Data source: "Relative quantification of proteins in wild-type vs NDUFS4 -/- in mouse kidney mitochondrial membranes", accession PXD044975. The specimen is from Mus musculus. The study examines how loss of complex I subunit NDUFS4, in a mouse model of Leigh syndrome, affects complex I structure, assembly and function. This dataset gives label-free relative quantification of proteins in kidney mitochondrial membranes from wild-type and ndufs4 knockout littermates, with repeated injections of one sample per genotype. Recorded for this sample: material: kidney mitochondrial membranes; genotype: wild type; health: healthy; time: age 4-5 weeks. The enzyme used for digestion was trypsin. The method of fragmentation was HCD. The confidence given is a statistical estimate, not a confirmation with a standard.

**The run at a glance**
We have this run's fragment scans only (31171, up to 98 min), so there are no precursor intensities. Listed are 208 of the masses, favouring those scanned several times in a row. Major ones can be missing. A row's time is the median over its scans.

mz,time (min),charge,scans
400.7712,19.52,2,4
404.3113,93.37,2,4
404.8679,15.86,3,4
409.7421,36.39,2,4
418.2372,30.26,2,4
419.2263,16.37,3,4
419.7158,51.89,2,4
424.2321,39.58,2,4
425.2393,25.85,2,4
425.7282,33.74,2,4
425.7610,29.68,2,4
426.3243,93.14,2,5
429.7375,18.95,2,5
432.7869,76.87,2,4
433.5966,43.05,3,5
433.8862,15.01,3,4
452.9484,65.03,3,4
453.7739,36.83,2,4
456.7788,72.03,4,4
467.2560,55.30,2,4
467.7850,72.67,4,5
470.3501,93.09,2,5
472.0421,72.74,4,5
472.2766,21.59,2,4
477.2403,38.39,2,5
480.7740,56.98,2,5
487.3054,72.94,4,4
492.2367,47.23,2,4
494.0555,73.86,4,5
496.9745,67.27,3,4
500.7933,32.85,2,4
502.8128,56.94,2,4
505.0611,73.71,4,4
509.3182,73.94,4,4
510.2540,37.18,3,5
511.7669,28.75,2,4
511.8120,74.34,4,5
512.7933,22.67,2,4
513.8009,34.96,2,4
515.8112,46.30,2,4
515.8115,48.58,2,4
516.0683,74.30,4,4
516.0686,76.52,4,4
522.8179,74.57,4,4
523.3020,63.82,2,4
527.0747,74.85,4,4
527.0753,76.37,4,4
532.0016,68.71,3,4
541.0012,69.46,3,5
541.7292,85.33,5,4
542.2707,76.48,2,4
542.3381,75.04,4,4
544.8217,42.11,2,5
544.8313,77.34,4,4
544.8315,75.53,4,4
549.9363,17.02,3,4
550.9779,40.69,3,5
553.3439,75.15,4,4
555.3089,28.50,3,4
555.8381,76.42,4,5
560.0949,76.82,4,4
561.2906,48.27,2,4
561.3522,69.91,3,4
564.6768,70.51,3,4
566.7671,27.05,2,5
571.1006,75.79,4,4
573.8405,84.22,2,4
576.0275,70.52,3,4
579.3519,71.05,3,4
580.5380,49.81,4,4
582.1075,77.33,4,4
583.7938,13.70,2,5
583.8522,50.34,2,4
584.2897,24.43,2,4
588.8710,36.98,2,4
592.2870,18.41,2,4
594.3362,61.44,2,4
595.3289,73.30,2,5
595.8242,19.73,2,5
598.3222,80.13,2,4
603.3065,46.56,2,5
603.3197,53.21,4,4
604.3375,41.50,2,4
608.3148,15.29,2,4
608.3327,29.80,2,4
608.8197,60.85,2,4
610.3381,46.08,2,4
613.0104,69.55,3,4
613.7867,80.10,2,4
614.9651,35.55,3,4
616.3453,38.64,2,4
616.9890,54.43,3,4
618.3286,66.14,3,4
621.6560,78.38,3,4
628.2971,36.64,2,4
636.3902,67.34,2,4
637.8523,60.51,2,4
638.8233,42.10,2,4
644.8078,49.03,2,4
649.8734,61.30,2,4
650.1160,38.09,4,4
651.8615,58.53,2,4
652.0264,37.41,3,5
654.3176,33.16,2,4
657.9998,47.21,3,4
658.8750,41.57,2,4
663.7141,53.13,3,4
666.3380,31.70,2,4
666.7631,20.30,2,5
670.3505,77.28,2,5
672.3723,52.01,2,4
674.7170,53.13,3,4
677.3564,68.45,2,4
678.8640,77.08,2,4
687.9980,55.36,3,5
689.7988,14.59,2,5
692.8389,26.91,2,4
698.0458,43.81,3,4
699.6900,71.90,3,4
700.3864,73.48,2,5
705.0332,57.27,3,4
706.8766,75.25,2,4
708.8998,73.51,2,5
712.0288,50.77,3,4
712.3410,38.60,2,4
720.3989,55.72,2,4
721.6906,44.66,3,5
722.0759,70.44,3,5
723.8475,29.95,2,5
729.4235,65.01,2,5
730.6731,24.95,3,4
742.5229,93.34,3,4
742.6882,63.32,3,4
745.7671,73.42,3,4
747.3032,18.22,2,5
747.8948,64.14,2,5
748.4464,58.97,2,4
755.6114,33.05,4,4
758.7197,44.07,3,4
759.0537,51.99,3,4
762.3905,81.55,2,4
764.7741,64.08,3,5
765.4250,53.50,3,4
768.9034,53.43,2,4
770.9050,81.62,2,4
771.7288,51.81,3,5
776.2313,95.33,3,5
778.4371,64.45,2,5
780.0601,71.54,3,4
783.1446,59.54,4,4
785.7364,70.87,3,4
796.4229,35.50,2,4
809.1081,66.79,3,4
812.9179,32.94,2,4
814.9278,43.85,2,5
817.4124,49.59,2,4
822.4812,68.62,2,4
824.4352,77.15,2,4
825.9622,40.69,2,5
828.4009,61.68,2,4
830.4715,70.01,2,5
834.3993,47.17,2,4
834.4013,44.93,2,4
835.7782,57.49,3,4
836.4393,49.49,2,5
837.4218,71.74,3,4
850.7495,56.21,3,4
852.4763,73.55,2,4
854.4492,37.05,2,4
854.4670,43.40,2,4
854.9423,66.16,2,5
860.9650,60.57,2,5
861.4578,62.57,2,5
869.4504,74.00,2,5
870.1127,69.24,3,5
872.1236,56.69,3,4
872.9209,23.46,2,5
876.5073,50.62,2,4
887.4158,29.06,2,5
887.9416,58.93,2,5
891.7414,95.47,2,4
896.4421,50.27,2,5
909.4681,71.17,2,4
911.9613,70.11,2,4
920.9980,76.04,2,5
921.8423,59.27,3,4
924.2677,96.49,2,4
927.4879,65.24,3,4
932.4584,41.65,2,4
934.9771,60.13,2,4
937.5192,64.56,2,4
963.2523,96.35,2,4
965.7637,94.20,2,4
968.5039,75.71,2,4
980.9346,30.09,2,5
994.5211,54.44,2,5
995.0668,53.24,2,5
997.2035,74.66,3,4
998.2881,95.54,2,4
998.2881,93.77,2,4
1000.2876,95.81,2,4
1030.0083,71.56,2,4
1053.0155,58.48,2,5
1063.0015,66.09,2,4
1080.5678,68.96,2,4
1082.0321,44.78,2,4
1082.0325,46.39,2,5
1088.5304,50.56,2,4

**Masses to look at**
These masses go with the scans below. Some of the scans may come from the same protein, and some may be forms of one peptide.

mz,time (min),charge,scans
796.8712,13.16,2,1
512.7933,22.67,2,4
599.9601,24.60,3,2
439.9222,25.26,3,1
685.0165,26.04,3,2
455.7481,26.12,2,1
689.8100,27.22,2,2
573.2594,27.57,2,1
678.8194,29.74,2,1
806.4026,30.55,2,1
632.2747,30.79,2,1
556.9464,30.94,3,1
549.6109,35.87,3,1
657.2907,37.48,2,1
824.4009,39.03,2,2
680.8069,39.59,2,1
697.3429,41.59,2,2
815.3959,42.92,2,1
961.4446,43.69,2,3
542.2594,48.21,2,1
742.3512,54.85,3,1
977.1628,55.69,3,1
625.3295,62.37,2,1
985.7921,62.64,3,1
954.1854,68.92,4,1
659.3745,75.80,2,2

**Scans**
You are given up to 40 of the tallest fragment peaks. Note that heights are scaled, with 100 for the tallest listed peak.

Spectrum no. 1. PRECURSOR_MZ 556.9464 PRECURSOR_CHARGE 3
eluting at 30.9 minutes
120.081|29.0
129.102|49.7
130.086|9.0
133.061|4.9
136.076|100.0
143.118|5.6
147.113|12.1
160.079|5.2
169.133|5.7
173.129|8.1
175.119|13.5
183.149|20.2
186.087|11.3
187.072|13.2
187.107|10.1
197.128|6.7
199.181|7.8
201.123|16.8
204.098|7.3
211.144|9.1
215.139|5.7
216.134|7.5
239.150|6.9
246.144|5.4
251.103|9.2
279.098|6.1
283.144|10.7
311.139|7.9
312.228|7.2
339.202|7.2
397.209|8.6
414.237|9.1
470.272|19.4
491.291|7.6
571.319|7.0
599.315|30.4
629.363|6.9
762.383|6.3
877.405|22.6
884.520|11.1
Peak assignments:
* 204.10 = y2
* 414.24 = y4
* 629.36 = y6
* 470.27 = b4
* 599.32 = b5
* 762.38 = b6
* 877.41 = b7
* 186.09 = y2-18
* 187.07 = y2-17
* 397.21 = y4-17
* 239.15 = b2-17
* 120.08 = b2-17(2+)
* 571.32 = a5
* 183.15 = internal PI-28
* 211.14 = internal PI
* 216.13 = internal SK
* 251.10 = internal YS
* 279.10 = internal YD
* 339.20 = internal PIQ
* 136.08 = immonium Y
Match: VRVDEYDYSKPIQG
Probability: 99%
Not ruled out: nothing close
From: Succinate dehydrogenase [ubiquinone] flavoprotein subunit, mitochondrial (Sdha, Q8K2B3)

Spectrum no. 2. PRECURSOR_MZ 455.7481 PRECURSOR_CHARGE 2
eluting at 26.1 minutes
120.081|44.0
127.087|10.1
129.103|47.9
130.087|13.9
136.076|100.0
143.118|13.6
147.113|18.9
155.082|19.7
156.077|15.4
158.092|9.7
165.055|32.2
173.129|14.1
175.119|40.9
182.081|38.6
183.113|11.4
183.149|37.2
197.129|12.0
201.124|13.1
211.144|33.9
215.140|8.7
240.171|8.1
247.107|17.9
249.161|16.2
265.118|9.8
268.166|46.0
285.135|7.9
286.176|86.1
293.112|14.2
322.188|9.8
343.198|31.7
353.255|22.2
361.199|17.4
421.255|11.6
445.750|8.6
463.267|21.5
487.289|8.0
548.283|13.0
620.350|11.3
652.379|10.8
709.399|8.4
Peak assignments:
* 182.08 = y1
* 487.29 = b5
* 293.11 = y2-18
* 136.08 = immonium Y
Match: TGKVTLEY
Probability: 60%
Not ruled out: nothing close
From: Succinate dehydrogenase [ubiquinone] flavoprotein subunit, mitochondrial (Sdha, Q8K2B3), if the peptide is right

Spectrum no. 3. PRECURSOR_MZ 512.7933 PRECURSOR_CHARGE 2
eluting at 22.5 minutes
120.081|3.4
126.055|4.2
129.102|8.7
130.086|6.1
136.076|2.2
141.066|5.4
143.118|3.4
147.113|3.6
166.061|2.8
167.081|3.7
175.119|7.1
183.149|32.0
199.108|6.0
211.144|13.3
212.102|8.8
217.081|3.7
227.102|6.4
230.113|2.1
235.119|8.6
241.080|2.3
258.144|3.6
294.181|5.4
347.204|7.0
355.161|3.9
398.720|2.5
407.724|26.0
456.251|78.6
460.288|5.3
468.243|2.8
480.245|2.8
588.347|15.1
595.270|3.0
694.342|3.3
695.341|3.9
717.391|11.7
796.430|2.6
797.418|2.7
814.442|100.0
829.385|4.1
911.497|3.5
Peak assignments:
* 175.12 = y1
* 347.20 = y3
* 460.29 = y4
* 588.35 = y5
* 717.39 = y6
* 814.44 = y7
* 407.72 = y7(2+)
* 911.50 = y8
* 456.25 = y8(2+)
* 211.14 = b2
* 796.43 = y7-18
* 797.42 = y7-17
* 398.72 = y7-18(2+)
* 183.15 = a2
* 199.11 = internal PE-28
* 227.10 = internal PE
* 355.16 = internal PEQ
* 468.24 = internal PEQL
Match: LPPEQLATR
Probability: 99%
Not ruled out: nothing close
From: Succinate dehydrogenase [ubiquinone] flavoprotein subunit, mitochondrial (Sdha, Q8K2B3)

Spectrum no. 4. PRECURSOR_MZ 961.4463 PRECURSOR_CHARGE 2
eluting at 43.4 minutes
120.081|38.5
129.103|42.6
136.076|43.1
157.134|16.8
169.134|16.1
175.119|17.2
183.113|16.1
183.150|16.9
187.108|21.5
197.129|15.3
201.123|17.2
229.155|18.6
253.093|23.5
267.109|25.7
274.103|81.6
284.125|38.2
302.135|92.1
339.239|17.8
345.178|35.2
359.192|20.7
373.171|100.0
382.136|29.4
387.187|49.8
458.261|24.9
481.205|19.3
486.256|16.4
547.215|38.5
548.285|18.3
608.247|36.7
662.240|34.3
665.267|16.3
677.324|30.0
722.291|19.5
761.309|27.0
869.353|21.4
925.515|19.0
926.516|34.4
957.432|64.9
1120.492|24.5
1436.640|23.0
Peak assignments:
* 547.22 = y4
* 662.24 = y5
* 761.31 = y6
* 957.43 = y8
* 1120.49 = y9
* 1436.64 = y12
* 187.11 = b2
* 302.14 = b3
* 373.17 = b4
* 486.26 = b5
* 284.13 = b3-18
* 345.18 = a4
* 458.26 = a5
* 169.13 = internal PV-28
* 183.11 = internal IS-18
* 197.13 = internal PV
* 201.12 = internal IS
* 253.09 = internal DH
* 267.11 = internal HE
* 274.10 = internal SDA
* 382.14 = internal DHE
* 387.19 = internal SDAI
* 481.21 = internal VDHE
* 548.29 = internal PVVDH
* 677.32 = internal PVVDHE
* 120.08 = immonium F
* 136.08 = immonium Y
Match: VSDAISTQYPVVDHEFD
Probability: 99%
Not ruled out: nothing close
From: Succinate dehydrogenase [ubiquinone] flavoprotein subunit, mitochondrial (Sdha, Q8K2B3)

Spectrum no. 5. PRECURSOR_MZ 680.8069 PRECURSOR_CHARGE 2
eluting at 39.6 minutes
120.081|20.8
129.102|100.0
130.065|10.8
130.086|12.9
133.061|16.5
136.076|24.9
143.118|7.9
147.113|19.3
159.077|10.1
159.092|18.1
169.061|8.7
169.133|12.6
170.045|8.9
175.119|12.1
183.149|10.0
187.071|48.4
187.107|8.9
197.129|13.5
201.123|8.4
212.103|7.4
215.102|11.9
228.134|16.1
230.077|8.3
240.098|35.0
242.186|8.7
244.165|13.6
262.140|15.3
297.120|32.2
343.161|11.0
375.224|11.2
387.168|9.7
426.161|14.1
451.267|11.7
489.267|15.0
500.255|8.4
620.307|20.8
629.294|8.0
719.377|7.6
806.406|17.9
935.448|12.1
Peak assignments:
* 147.11 = y1
* 262.14 = y2
* 375.22 = y3
* 489.27 = y4
* 620.31 = y5
* 719.38 = y6
* 806.41 = y7
* 935.45 = y8
* 169.06 = b2
* 240.10 = b3
* 297.12 = b4
* 426.16 = b5
* 129.10 = y1-18
* 130.09 = y1-17
* 212.10 = a3
* 343.16 = internal NLD
Match: AN[-17.0265]AGEESVMNLDK
Probability: 70%
Not ruled out: nothing close
From: Succinate dehydrogenase [ubiquinone] flavoprotein subunit, mitochondrial (Sdha, Q8K2B3), if the peptide is right

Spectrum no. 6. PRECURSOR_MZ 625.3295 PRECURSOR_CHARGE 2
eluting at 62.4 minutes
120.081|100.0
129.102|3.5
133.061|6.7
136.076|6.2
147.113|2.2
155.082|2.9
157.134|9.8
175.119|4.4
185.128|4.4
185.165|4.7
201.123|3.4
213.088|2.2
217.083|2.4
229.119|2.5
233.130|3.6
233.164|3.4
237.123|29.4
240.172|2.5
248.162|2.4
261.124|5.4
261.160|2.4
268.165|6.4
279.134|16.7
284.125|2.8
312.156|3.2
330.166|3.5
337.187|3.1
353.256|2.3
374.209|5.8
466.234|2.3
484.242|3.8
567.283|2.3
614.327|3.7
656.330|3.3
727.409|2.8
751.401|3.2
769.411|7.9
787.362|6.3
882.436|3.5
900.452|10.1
Peak assignments:
* 237.12 = y2
* 268.17 = b3
* 769.41 = b8
* 900.45 = b9
* 751.40 = b8-18
* 882.44 = b9-18
* 240.17 = a3
* 155.08 = internal PG
* 201.12 = internal IS
* 217.08 = internal SE
* 233.16 = internal IF-28
* 261.16 = internal IF
* 312.16 = internal ISE-18
* 330.17 = internal ISE
* 484.24 = internal PGISE
* 120.08 = immonium F
Match: LPGISETAMIFA
Probability: 65%
Not ruled out: nothing close
From: Succinate dehydrogenase [ubiquinone] flavoprotein subunit, mitochondrial (Sdha, Q8K2B3), if the peptide is right

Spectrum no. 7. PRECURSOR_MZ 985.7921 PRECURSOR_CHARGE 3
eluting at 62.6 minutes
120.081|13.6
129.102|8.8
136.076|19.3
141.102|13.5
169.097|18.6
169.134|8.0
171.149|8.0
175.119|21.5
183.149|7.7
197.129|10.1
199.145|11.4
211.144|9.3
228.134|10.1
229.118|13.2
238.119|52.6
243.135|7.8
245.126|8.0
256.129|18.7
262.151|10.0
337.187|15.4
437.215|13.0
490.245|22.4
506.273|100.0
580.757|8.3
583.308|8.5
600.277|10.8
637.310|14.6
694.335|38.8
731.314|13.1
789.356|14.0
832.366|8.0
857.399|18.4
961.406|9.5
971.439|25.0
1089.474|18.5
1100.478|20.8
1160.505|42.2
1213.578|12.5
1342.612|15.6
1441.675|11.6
Peak assignments:
* 175.12 = y1
* 262.15 = y2
* 506.27 = y4
* 637.31 = y5
* 694.34 = y6
* 857.40 = y7
* 971.44 = y8
* 1100.48 = y9
* 1213.58 = y10
* 1342.61 = y11
* 1441.68 = y12
* 437.22 = b4
* 600.28 = b5
* 731.31 = b6
* 832.37 = b7
* 961.41 = b8
* 1089.47 = b9
* 1160.51 = b10
* 580.76 = b10(2+)
* 245.13 = y2-17
* 141.10 = internal AP-28
* 169.10 = internal AP
* 171.15 = internal VV-28
* 199.15 = internal VV
* 229.12 = internal VE
* 238.12 = internal PAS-18
* 243.14 = internal EL
* 256.13 = internal PAS
* 583.31 = internal PASVVE
* 120.08 = immonium F
* 136.08 = immonium Y
Match: DAIHYMTEQAPASVVELENYGMPFSR
Probability: 99%
Not ruled out: nothing close
From: Succinate dehydrogenase [ubiquinone] flavoprotein subunit, mitochondrial (Sdha, Q8K2B3)

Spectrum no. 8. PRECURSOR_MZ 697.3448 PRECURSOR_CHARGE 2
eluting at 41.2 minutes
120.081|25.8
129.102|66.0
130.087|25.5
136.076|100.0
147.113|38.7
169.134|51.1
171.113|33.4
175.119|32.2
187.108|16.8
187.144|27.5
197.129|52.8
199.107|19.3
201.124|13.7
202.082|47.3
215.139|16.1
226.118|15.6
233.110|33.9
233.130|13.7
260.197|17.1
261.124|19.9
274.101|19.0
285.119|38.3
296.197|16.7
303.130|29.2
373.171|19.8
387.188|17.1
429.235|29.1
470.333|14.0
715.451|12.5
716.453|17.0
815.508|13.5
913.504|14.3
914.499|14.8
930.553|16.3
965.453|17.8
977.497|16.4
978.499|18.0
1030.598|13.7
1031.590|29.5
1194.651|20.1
Relative to scan 4, the neutral mass is about 528.20 Da lighter. Shared peaks include scan 4's b2 and b4. Shifted by that mass: scan 4's y6 to 233.11 (y2 here), y8 to 429.24 (y4 here).
Peak assignments:
* 233.11 = y2
* 429.24 = y4
* 187.11 = b2
* 373.17 = b4
* 965.45 = b9
* 274.10 = internal SDA
* 296.20 = internal PVV
* 387.19 = internal SDAI
* 136.08 = immonium Y
Match: VSDAISTQYPVVD
Probability: 55%
Not ruled out: nothing close
From: Succinate dehydrogenase [ubiquinone] flavoprotein subunit, mitochondrial (Sdha, Q8K2B3), if the peptide is right

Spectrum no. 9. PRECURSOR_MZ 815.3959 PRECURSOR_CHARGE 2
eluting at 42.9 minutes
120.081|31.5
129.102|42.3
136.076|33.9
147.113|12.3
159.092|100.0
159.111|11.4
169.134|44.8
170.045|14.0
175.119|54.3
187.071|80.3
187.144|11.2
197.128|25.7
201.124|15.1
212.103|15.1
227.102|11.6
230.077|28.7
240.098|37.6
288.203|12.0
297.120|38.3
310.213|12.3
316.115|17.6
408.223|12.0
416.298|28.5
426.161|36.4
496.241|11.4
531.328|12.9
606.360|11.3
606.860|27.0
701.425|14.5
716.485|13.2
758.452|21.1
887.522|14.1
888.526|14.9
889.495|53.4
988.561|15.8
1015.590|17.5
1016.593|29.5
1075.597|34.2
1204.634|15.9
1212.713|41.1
Peak assignments:
* 175.12 = y1
* 288.20 = y2
* 416.30 = y3
* 531.33 = y4
* 758.45 = y6
* 889.50 = y7
* 988.56 = y8
* 1075.60 = y9
* 1204.63 = y10
* 240.10 = b3
* 297.12 = b4
* 426.16 = b5
* 212.10 = a3
* 316.12 = internal GEE
Match: AN[-17.0265]AGEESVMNLDKLR
Probability: 70%
Not ruled out: nothing close
From: Succinate dehydrogenase [ubiquinone] flavoprotein subunit, mitochondrial (Sdha, Q8K2B3), if the peptide is right

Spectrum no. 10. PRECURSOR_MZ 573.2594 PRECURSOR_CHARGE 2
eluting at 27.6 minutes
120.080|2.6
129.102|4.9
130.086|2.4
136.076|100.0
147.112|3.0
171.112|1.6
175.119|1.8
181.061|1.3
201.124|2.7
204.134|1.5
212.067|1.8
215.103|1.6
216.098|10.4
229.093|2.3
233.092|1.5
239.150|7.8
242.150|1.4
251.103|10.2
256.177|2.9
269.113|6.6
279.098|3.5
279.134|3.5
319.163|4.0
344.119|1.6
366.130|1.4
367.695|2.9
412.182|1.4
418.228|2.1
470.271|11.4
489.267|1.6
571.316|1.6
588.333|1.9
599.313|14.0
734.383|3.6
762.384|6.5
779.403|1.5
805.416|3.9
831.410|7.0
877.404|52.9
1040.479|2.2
Relative to scan 1, this peptide measures about 523.31 Da lighter. The peaks in common include scan 1's b4, b5, b6 and b7.
Peak assignments:
* 269.11 = y2
* 256.18 = b2
* 470.27 = b4
* 599.31 = b5
* 762.38 = b6
* 877.40 = b7
* 251.10 = y2-18
* 366.13 = y3-18
* 239.15 = b2-17
* 571.32 = a5
* 734.38 = a6
* 215.10 = internal VD
* 279.10 = internal YD
* 136.08 = immonium Y
Match: VRVDEYDYS
Probability: 99%
Not ruled out: nothing close
From: Succinate dehydrogenase [ubiquinone] flavoprotein subunit, mitochondrial (Sdha, Q8K2B3)

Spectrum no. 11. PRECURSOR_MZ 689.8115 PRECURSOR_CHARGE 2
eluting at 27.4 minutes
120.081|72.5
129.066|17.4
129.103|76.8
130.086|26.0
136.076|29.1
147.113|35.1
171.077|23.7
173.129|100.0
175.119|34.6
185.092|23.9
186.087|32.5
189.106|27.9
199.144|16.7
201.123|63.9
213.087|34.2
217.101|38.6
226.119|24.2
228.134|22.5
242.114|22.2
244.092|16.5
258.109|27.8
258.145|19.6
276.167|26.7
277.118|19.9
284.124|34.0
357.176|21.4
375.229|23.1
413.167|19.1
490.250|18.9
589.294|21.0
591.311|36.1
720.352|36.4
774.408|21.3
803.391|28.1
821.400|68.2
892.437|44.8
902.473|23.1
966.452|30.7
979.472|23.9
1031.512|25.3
Peak assignments:
* 147.11 = y1
* 375.23 = y3
* 490.25 = y4
* 720.35 = y6
* 186.09 = b2
* 129.10 = y1-18
* 130.09 = y1-17
Match: ANAGEESVMN[+0.9840]LDK
Probability: 65%
Not ruled out: nothing close
From: Succinate dehydrogenase [ubiquinone] flavoprotein subunit, mitochondrial (Sdha, Q8K2B3), if the peptide is right

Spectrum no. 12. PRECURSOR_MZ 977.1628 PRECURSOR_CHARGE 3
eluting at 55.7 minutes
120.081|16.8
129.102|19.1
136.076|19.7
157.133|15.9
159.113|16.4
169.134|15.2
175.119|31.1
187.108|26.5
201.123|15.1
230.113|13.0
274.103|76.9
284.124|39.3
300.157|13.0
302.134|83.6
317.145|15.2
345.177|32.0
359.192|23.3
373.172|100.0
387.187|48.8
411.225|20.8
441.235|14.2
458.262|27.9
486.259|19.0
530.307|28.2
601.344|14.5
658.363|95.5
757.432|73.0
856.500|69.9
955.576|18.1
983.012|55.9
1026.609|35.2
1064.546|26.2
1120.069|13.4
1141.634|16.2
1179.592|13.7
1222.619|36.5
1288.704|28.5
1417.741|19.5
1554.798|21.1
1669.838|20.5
Compared with scan 4, the neutral mass is about 1007.59 Da heavier. Shared peaks include scan 4's b2, b3, b4 and b5. Moved by the same mass: that scan's y4 to 1554.80 (y16 here), y5 to 1669.84 (y17 here).
Peak assignments:
* 175.12 = y1
* 530.31 = y6
* 601.34 = y7
* 658.36 = y8
* 757.43 = y9
* 856.50 = y10
* 955.58 = y11
* 1026.61 = y12
* 1141.63 = y13
* 1288.70 = y14
* 1417.74 = y15
* 1554.80 = y16
* 1669.84 = y17
* 983.01 = y20(2+)
* 1064.55 = y21(2+)
* 1222.62 = y24(2+)
* 187.11 = b2
* 302.13 = b3
* 373.17 = b4
* 486.26 = b5
* 1120.07 = y22-17(2+)
* 284.12 = b3-18
* 159.11 = a2
* 345.18 = a4
* 458.26 = a5
* 201.12 = internal IS
* 230.11 = internal TQ
* 274.10 = internal SDA
* 300.16 = internal DAI
* 317.15 = internal STQ
* 387.19 = internal SDAI
* 411.23 = internal PVVD
* 120.08 = immonium F
* 136.08 = immonium Y
Match: VSDAISTQYPVVDHEFDAVVVGAGGAGLR
Probability: 99%
Not ruled out: nothing close
From: Succinate dehydrogenase [ubiquinone] flavoprotein subunit, mitochondrial (Sdha, Q8K2B3)

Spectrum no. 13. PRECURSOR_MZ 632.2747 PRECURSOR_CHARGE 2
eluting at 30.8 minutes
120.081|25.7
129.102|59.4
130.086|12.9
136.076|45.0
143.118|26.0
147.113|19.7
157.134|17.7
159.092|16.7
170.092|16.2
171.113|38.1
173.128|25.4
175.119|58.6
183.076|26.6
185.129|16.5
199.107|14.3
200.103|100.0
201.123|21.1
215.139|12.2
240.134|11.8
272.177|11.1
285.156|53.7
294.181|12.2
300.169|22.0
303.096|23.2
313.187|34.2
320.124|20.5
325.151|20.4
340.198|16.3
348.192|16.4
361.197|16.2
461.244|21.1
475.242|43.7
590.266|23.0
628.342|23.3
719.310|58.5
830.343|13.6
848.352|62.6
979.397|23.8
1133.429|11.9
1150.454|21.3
Peak assignments:
* 175.12 = y1
* 361.20 = y2
* 475.24 = y3
* 590.27 = y4
* 719.31 = y5
* 848.35 = y6
* 979.40 = y7
* 1150.45 = y9
* 171.11 = b2
* 285.16 = b3
* 830.34 = y6-18
* 1133.43 = y9-17
* 143.12 = a2
* 159.09 = immonium W
Match: LGNMEEDNWR
Probability: 99%
Not ruled out: nothing close
From: Succinate dehydrogenase [ubiquinone] flavoprotein subunit, mitochondrial (Sdha, Q8K2B3)

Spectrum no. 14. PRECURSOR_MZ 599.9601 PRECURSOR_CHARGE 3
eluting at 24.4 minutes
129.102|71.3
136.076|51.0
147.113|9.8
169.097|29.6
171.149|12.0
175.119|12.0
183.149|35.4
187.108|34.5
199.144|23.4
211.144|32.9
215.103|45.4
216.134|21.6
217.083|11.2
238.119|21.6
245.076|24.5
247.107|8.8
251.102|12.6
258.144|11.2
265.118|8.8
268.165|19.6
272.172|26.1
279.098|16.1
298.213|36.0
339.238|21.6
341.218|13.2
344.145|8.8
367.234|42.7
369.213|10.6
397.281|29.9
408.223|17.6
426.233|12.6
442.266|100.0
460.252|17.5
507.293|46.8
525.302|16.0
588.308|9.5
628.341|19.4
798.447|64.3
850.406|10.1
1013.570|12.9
Peak assignments:
* 147.11 = y1
* 460.25 = y4
* 588.31 = y5
* 798.45 = y7
* 1013.57 = y9
* 507.29 = y9(2+)
* 215.10 = b2
* 344.15 = b3
* 129.10 = y1-18
* 258.14 = y2-17
* 187.11 = a2
* 339.24 = internal KPI
* 136.08 = immonium Y
Match: VDEYDYSKPIQGQQK
Probability: 99%
Not ruled out: nothing close
From: Succinate dehydrogenase [ubiquinone] flavoprotein subunit, mitochondrial (Sdha, Q8K2B3)

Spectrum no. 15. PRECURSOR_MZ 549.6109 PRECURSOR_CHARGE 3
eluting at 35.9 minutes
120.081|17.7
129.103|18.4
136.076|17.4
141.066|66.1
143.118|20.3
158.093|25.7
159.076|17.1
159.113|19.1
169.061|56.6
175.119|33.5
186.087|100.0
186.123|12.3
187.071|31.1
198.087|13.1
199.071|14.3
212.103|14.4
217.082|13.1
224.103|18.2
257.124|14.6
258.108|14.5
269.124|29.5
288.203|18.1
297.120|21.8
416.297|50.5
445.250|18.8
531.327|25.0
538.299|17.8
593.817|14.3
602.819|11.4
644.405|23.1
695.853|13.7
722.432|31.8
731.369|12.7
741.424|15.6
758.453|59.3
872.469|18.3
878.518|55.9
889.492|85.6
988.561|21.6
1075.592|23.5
Peak assignments:
* 175.12 = y1
* 288.20 = y2
* 416.30 = y3
* 531.33 = y4
* 644.41 = y5
* 758.45 = y6
* 889.49 = y7
* 445.25 = y7(2+)
* 988.56 = y8
* 1075.59 = y9
* 538.30 = y9(2+)
* 602.82 = y10(2+)
* 695.85 = y12(2+)
* 731.37 = y13(2+)
* 186.09 = b2
* 257.12 = b3
* 741.42 = y6-17
* 872.47 = y7-17
* 593.82 = y10-18(2+)
* 169.06 = b2-17
* 297.12 = b4-17
* 158.09 = a2
* 159.08 = internal GE-28
* 187.07 = internal GE
* 199.07 = internal ES-18
* 217.08 = internal ES
* 258.11 = internal AGE
Match: ANAGEESVMNLDKLR
Probability: 99%
Not ruled out: nothing close
From: Succinate dehydrogenase [ubiquinone] flavoprotein subunit, mitochondrial (Sdha, Q8K2B3)

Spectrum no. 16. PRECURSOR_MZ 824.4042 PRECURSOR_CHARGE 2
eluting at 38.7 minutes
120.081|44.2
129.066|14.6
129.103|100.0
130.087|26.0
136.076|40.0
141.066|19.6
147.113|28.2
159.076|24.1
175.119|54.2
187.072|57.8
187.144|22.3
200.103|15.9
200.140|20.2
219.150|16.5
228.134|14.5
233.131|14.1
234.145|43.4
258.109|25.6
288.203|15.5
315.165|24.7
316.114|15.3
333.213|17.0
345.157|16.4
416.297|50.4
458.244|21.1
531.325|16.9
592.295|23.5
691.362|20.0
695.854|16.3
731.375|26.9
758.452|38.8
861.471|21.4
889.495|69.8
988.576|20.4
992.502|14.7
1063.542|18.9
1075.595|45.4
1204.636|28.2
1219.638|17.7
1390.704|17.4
Against scan 15, the neutral mass is about 0.98 Da heavier. Recurring here: scan 15's y2, y3, y4, y6, y7, y9, y12(2+) and y13(2+). Shifted by that mass: scan 15's b2 to 187.07, b3 to 258.11.
Peak assignments:
* 175.12 = y1
* 288.20 = y2
* 416.30 = y3
* 531.33 = y4
* 758.45 = y6
* 889.50 = y7
* 1075.60 = y9
* 1204.64 = y10
* 1390.70 = y12
* 695.85 = y12(2+)
* 731.38 = y13(2+)
* 187.07 = b2
* 258.11 = b3
* 159.08 = a2
* 129.07 = internal AG
* 200.14 = internal NL-28
* 228.13 = internal NL
* 316.11 = internal GEE
* 345.16 = internal VMN
* 458.24 = internal VMNL
Match: AN[+0.9840]AGEESVMNLDKLR
Probability: 98%
Not ruled out: nothing close
From: Succinate dehydrogenase [ubiquinone] flavoprotein subunit, mitochondrial (Sdha, Q8K2B3)

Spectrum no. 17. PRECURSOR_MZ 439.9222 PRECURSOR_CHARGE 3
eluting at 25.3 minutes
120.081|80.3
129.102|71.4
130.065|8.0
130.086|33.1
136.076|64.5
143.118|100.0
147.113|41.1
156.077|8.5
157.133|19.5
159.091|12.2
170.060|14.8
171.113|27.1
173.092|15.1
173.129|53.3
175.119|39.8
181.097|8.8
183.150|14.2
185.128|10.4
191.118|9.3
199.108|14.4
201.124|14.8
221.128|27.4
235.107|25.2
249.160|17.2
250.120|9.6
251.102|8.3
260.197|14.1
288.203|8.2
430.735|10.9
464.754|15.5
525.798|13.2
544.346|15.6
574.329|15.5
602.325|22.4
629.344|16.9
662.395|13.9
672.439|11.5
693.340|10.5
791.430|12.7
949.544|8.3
Peak assignments:
* 147.11 = y1
* 260.20 = y2
* 544.35 = y5
* 672.44 = y6
* 949.54 = y8
* 525.80 = y9(2+)
* 574.33 = y10(2+)
* 171.11 = b2
* 129.10 = y1-18
* 130.09 = y1-17
* 143.12 = a2
* 136.08 = immonium Y
Match: GIPTNYKGQVLK
Probability: 99%
Not ruled out: nothing close
From: Succinate dehydrogenase [ubiquinone] flavoprotein subunit, mitochondrial (Sdha, Q8K2B3)

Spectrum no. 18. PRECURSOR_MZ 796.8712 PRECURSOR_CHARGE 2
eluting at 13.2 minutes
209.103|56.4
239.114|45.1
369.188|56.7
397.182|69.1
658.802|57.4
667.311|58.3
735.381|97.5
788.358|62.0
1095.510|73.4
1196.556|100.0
Peak assignments:
* 735.38 = y7
* 1095.51 = y11
* 1196.56 = y12
* 667.31 = y13(2+)
* 397.18 = b4
* 658.80 = y13-17(2+)
* 369.19 = a4
* 788.36 = precursor-17(2+)
* 209.10 = internal AH
* 239.11 = internal HT
Match: TSAHTSTGDGTAMVTR
Probability: 90%
Not ruled out: nothing close
From: Succinate dehydrogenase [ubiquinone] flavoprotein subunit, mitochondrial (Sdha, Q8K2B3)

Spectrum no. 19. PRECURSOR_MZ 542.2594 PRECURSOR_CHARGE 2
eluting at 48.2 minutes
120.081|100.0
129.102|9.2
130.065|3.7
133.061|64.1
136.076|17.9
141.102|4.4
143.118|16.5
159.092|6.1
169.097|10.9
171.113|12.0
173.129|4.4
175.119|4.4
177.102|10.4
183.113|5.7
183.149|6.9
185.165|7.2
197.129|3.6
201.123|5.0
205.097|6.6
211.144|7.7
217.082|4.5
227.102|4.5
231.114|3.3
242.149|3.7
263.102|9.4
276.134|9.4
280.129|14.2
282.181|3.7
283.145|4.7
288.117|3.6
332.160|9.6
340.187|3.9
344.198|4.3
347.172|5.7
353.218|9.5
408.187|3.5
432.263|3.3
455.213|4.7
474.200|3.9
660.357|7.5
Peak assignments:
* 133.06 = y1
* 280.13 = y2
* 408.19 = y4
* 347.17 = b4
* 263.10 = y2-17
* 143.12 = internal GL-28
* 171.11 = internal GL
* 173.13 = internal LS-28
* 177.10 = internal FG-28
* 183.11 = internal LS-18
* 201.12 = internal LS
* 205.10 = internal FG
* 217.08 = internal SE
* 276.13 = internal AFG
* 288.12 = internal SEA
* 120.08 = immonium F
Match: AAFGLSEAGFN
Probability: 75%
Not ruled out: nothing close
From: Succinate dehydrogenase [ubiquinone] flavoprotein subunit, mitochondrial (Sdha, Q8K2B3), if the peptide is right

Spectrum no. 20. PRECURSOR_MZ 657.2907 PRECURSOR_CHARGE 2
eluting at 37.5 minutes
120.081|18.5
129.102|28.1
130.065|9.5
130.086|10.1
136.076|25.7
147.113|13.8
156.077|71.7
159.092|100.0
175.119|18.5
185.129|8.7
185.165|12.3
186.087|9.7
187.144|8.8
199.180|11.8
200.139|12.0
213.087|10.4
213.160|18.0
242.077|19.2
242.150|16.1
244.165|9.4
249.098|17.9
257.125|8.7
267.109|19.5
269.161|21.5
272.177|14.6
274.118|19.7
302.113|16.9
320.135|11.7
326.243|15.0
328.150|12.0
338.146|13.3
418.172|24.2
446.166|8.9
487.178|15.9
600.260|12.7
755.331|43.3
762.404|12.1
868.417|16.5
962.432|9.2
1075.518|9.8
Peak assignments:
* 156.08 = y1
* 269.16 = y2
* 755.33 = y7
* 868.42 = y8
* 446.17 = b4
* 242.08 = b3-18
* 418.17 = a4
* 159.09 = immonium W
Match: GSDWLGDQDAIH
Probability: 85%
Not ruled out: nothing close
From: Succinate dehydrogenase [ubiquinone] flavoprotein subunit, mitochondrial (Sdha, Q8K2B3)

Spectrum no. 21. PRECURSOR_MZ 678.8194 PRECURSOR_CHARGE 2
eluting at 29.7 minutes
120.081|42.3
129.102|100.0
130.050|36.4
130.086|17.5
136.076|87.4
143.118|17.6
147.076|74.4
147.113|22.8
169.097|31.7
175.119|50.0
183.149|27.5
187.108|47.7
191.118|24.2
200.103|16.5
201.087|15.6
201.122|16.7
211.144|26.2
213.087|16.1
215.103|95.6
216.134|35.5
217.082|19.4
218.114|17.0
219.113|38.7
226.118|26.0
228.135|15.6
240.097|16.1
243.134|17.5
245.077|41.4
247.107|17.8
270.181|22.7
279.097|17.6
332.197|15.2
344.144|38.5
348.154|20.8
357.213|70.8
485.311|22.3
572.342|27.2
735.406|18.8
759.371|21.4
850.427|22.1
Compared with scan 14, this peptide measures about 441.23 Da lighter. Shared peaks include scan 14's b2 and b3. Moved by the same mass: that scan's y5 to 147.08 (y1 here), y7 to 357.21 (y3 here), y9 to 572.34 (y5 here).
Peak assignments:
* 147.08 = y1
* 357.21 = y3
* 485.31 = y4
* 572.34 = y5
* 735.41 = y6
* 850.43 = y7
* 215.10 = b2
* 344.14 = b3
* 130.05 = y1-17
* 243.13 = y2-17
* 187.11 = a2
* 183.15 = internal PI-28
* 211.14 = internal PI
* 216.13 = internal SK
* 217.08 = internal DE-28
* 245.08 = internal DE
* 279.10 = internal YD
* 136.08 = immonium Y
Match: VDEYDYSKPIQ
Probability: 99%
Not ruled out: nothing close
From: Succinate dehydrogenase [ubiquinone] flavoprotein subunit, mitochondrial (Sdha, Q8K2B3)

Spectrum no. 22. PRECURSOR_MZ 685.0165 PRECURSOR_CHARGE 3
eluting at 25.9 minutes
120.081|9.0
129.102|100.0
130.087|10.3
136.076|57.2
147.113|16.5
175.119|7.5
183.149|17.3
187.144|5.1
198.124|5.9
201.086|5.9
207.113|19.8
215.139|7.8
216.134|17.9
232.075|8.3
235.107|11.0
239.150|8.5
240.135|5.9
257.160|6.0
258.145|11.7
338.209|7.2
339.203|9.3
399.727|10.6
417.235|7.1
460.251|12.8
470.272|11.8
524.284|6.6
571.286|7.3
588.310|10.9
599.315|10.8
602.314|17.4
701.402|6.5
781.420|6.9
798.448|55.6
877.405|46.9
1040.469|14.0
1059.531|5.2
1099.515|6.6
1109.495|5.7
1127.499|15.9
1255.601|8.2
Against scan 14, this peptide measures about 255.17 Da heavier. Recurring here: scan 14's y1, y4, y5 and y7. Shifted by that mass: scan 14's b2 to 470.27 (b4 here), b3 to 599.32 (b5 here).
Peak assignments:
* 147.11 = y1
* 460.25 = y4
* 588.31 = y5
* 798.45 = y7
* 399.73 = y7(2+)
* 470.27 = b4
* 599.32 = b5
* 877.41 = b7
* 1040.47 = b8
* 1127.50 = b9
* 1255.60 = b10
* 129.10 = y1-18
* 130.09 = y1-17
* 257.16 = y2-18
* 258.15 = y2-17
* 571.29 = y5-17
* 781.42 = y7-17
* 239.15 = b2-17
* 120.08 = b2-17(2+)
* 1109.50 = b9-18
* 198.12 = internal SK-18
* 216.13 = internal SK
* 339.20 = internal PIQ
* 524.28 = internal PIQGQ
* 136.08 = immonium Y
Match: VRVDEYDYSKPIQGQQK
Probability: 99%
Not ruled out: nothing close
From: Succinate dehydrogenase [ubiquinone] flavoprotein subunit, mitochondrial (Sdha, Q8K2B3)

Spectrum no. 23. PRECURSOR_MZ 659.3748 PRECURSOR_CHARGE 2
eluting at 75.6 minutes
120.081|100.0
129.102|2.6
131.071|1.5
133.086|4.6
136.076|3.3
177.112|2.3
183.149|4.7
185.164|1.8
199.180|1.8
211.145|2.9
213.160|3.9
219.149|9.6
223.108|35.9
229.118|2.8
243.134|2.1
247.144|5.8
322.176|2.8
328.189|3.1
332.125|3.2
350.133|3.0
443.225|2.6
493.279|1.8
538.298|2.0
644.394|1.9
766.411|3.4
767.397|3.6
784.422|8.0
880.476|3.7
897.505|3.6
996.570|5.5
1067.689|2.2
Peak assignments:
* 223.11 = y2
* 322.18 = y3
* 443.23 = b5
* 784.42 = b8
* 897.51 = b9
* 996.57 = b10
* 538.30 = b6-18
* 766.41 = b8-18
* 767.40 = b8-17
* 880.48 = b9-17
* 185.16 = internal LV-28
* 213.16 = internal LV
* 219.15 = internal VF-28
* 229.12 = internal LD
* 247.14 = internal VF
* 328.19 = internal DLV
* 120.08 = immonium F
Match: LGANSLLDLVVFG
Probability: 90%
Not ruled out: nothing close
From: Succinate dehydrogenase [ubiquinone] flavoprotein subunit, mitochondrial (Sdha, Q8K2B3)

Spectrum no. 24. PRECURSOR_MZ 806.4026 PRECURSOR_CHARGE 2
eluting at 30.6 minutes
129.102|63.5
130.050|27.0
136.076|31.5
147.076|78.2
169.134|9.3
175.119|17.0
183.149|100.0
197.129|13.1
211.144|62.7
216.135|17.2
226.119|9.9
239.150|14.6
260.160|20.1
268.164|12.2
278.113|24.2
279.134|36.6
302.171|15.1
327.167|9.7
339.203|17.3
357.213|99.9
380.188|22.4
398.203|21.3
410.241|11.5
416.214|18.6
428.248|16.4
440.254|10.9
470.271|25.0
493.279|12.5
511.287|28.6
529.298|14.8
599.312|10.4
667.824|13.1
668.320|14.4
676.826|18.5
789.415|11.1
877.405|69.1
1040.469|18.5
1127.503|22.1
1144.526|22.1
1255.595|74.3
Relative to scan 1, this peptide measures about 57.03 Da lighter. The peaks in common include scan 1's b4, b5 and b7. Shifted by that mass: that scan's y2 to 147.08 (y1 here), y4 to 357.21 (y3 here).
Peak assignments:
* 147.08 = y1
* 260.16 = y2
* 357.21 = y3
* 470.27 = b4
* 599.31 = b5
* 877.41 = b7
* 1040.47 = b8
* 1127.50 = b9
* 1255.60 = b10
* 676.83 = b11(2+)
* 130.05 = y1-17
* 339.20 = y3-18
* 239.15 = b2-17
* 667.82 = b11-18(2+)
* 668.32 = b11-17(2+)
* 183.15 = internal PI-28
* 211.14 = internal PI
* 216.14 = internal SK
* 136.08 = immonium Y
Match: VRVDEYDYSKPIQ
Probability: 99%
Not ruled out: nothing close
From: Succinate dehydrogenase [ubiquinone] flavoprotein subunit, mitochondrial (Sdha, Q8K2B3)

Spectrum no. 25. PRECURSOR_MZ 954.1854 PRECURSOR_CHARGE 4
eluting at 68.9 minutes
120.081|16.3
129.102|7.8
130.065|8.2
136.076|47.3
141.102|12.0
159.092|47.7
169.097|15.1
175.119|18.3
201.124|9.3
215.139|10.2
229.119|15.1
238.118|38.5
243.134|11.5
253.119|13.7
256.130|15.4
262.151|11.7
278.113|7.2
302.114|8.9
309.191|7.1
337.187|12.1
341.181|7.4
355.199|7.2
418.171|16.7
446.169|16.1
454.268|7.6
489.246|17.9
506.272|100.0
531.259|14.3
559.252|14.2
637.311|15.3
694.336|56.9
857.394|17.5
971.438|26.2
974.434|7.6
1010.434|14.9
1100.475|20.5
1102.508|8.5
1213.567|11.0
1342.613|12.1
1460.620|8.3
Relative to scan 7, this peptide measures about 858.36 Da heavier. Shared peaks include scan 7's y4, y5, y6, y7, y8, y9, y10 and y11.
Peak assignments:
* 175.12 = y1
* 262.15 = y2
* 506.27 = y4
* 637.31 = y5
* 694.34 = y6
* 857.39 = y7
* 971.44 = y8
* 1100.48 = y9
* 1213.57 = y10
* 1342.61 = y11
* 446.17 = b4
* 559.25 = b5
* 489.25 = y4-17
* 418.17 = a4
* 531.26 = a5
* 141.10 = internal AP-28
* 169.10 = internal AP
* 201.12 = internal VE-28
* 215.14 = internal EL-28
* 229.12 = internal VE
* 238.12 = internal PAS-18
* 243.13 = internal EL
* 256.13 = internal PAS
* 278.11 = internal NY
* 302.11 = internal DW
* 355.20 = internal PASV
* 454.27 = internal PASVV
* 120.08 = immonium F
* 136.08 = immonium Y
* 159.09 = immonium W
Match: GSDWLGDQDAIHYMTEQAPASVVELENYGMPFSR
Probability: 90%
Not ruled out: nothing close
From: Succinate dehydrogenase [ubiquinone] flavoprotein subunit, mitochondrial (Sdha, Q8K2B3)

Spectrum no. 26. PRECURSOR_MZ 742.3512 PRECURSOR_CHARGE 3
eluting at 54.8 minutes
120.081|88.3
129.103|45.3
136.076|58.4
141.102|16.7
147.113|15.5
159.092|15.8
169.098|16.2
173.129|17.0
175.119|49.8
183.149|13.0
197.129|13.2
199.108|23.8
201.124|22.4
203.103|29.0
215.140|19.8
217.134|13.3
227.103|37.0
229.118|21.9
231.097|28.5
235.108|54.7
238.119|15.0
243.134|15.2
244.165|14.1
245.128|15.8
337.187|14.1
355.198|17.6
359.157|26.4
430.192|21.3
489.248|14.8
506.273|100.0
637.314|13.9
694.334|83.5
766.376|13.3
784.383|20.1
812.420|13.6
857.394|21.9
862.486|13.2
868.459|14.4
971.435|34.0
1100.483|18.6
Relative to scan 7, this peptide measures about 730.32 Da lighter. Shared peaks include scan 7's y1, y4, y5, y6, y7, y8 and y9. Shifted by that mass: that scan's b9 to 359.16 (b3 here), b10 to 430.19 (b4 here).
Peak assignments:
* 175.12 = y1
* 506.27 = y4
* 637.31 = y5
* 694.33 = y6
* 857.39 = y7
* 971.44 = y8
* 1100.48 = y9
* 231.10 = b2
* 359.16 = b3
* 430.19 = b4
* 784.38 = b8
* 489.25 = y4-17
* 766.38 = b8-18
* 203.10 = a2
* 141.10 = internal AP-28
* 169.10 = internal AP
* 201.12 = internal VE-28
* 215.14 = internal EL-28
* 217.13 = internal PF-28
* 229.12 = internal VE
* 235.11 = internal FS
* 243.13 = internal EL
* 245.13 = internal PF
* 355.20 = internal PASV
* 120.08 = immonium F
* 136.08 = immonium Y
Match: TEQAPASVVELENYGMPFSR
Probability: 90%
Not ruled out: nothing close
From: Succinate dehydrogenase [ubiquinone] flavoprotein subunit, mitochondrial (Sdha, Q8K2B3)

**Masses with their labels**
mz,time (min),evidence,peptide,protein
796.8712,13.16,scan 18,TSAHTSTGDGTAMVTR,Sdha
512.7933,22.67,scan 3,LPPEQLATR,Sdha
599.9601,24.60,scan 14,VDEYDYSKPIQGQQK,Sdha
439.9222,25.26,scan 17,GIPTNYKGQVLK,Sdha
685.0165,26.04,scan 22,VRVDEYDYSKPIQGQQK,Sdha
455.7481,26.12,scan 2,TGKVTLEY (uncertain),"Sdha, if the peptide is right"
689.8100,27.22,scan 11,ANAGEESVMN[+0.9840]LDK (uncertain),"Sdha, if the peptide is right"
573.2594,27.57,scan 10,VRVDEYDYS,Sdha
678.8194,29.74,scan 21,VDEYDYSKPIQ,Sdha
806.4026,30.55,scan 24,VRVDEYDYSKPIQ,Sdha
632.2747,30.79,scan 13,LGNMEEDNWR,Sdha
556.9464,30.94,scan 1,VRVDEYDYSKPIQG,Sdha
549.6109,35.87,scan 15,ANAGEESVMNLDKLR,Sdha
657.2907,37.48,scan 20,GSDWLGDQDAIH,Sdha
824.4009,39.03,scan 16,AN[+0.9840]AGEESVMNLDKLR,Sdha
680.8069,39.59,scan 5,AN[-17.0265]AGEESVMNLDK (uncertain),"Sdha, if the peptide is right"
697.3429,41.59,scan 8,VSDAISTQYPVVD (uncertain),"Sdha, if the peptide is right"
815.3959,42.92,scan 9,AN[-17.0265]AGEESVMNLDKLR (uncertain),"Sdha, if the peptide is right"
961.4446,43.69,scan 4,VSDAISTQYPVVDHEFD,Sdha
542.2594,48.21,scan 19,AAFGLSEAGFN (uncertain),"Sdha, if the peptide is right"
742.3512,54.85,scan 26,TEQAPASVVELENYGMPFSR,Sdha
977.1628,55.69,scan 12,VSDAISTQYPVVDHEFDAVVVGAGGAGLR,Sdha
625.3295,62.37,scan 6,LPGISETAMIFA (uncertain),"Sdha, if the peptide is right"
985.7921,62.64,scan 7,DAIHYMTEQAPASVVELENYGMPFSR,Sdha
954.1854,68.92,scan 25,GSDWLGDQDAIHYMTEQAPASVVELENYGMPFSR,Sdha
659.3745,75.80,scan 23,LGANSLLDLVVFG,Sdha

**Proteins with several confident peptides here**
- Scans 1, 3, 4, 7, 10, 12, 13, 14, 15, 16, 17, 18, 20, 21, 22, 23, 24, 25 and 26: 18 peptides of Succinate dehydrogenase [ubiquinone] flavoprotein subunit, mitochondrial (Sdha, Q8K2B3). These scans cover residues 47-75, 111-120, 129-162, 267-282, 371-379, 412-423, 452-464, 486-500 and 599-615 of its 664 residues. Scans 2, 5, 6, 8, 9, 11 and 19 may belong here too.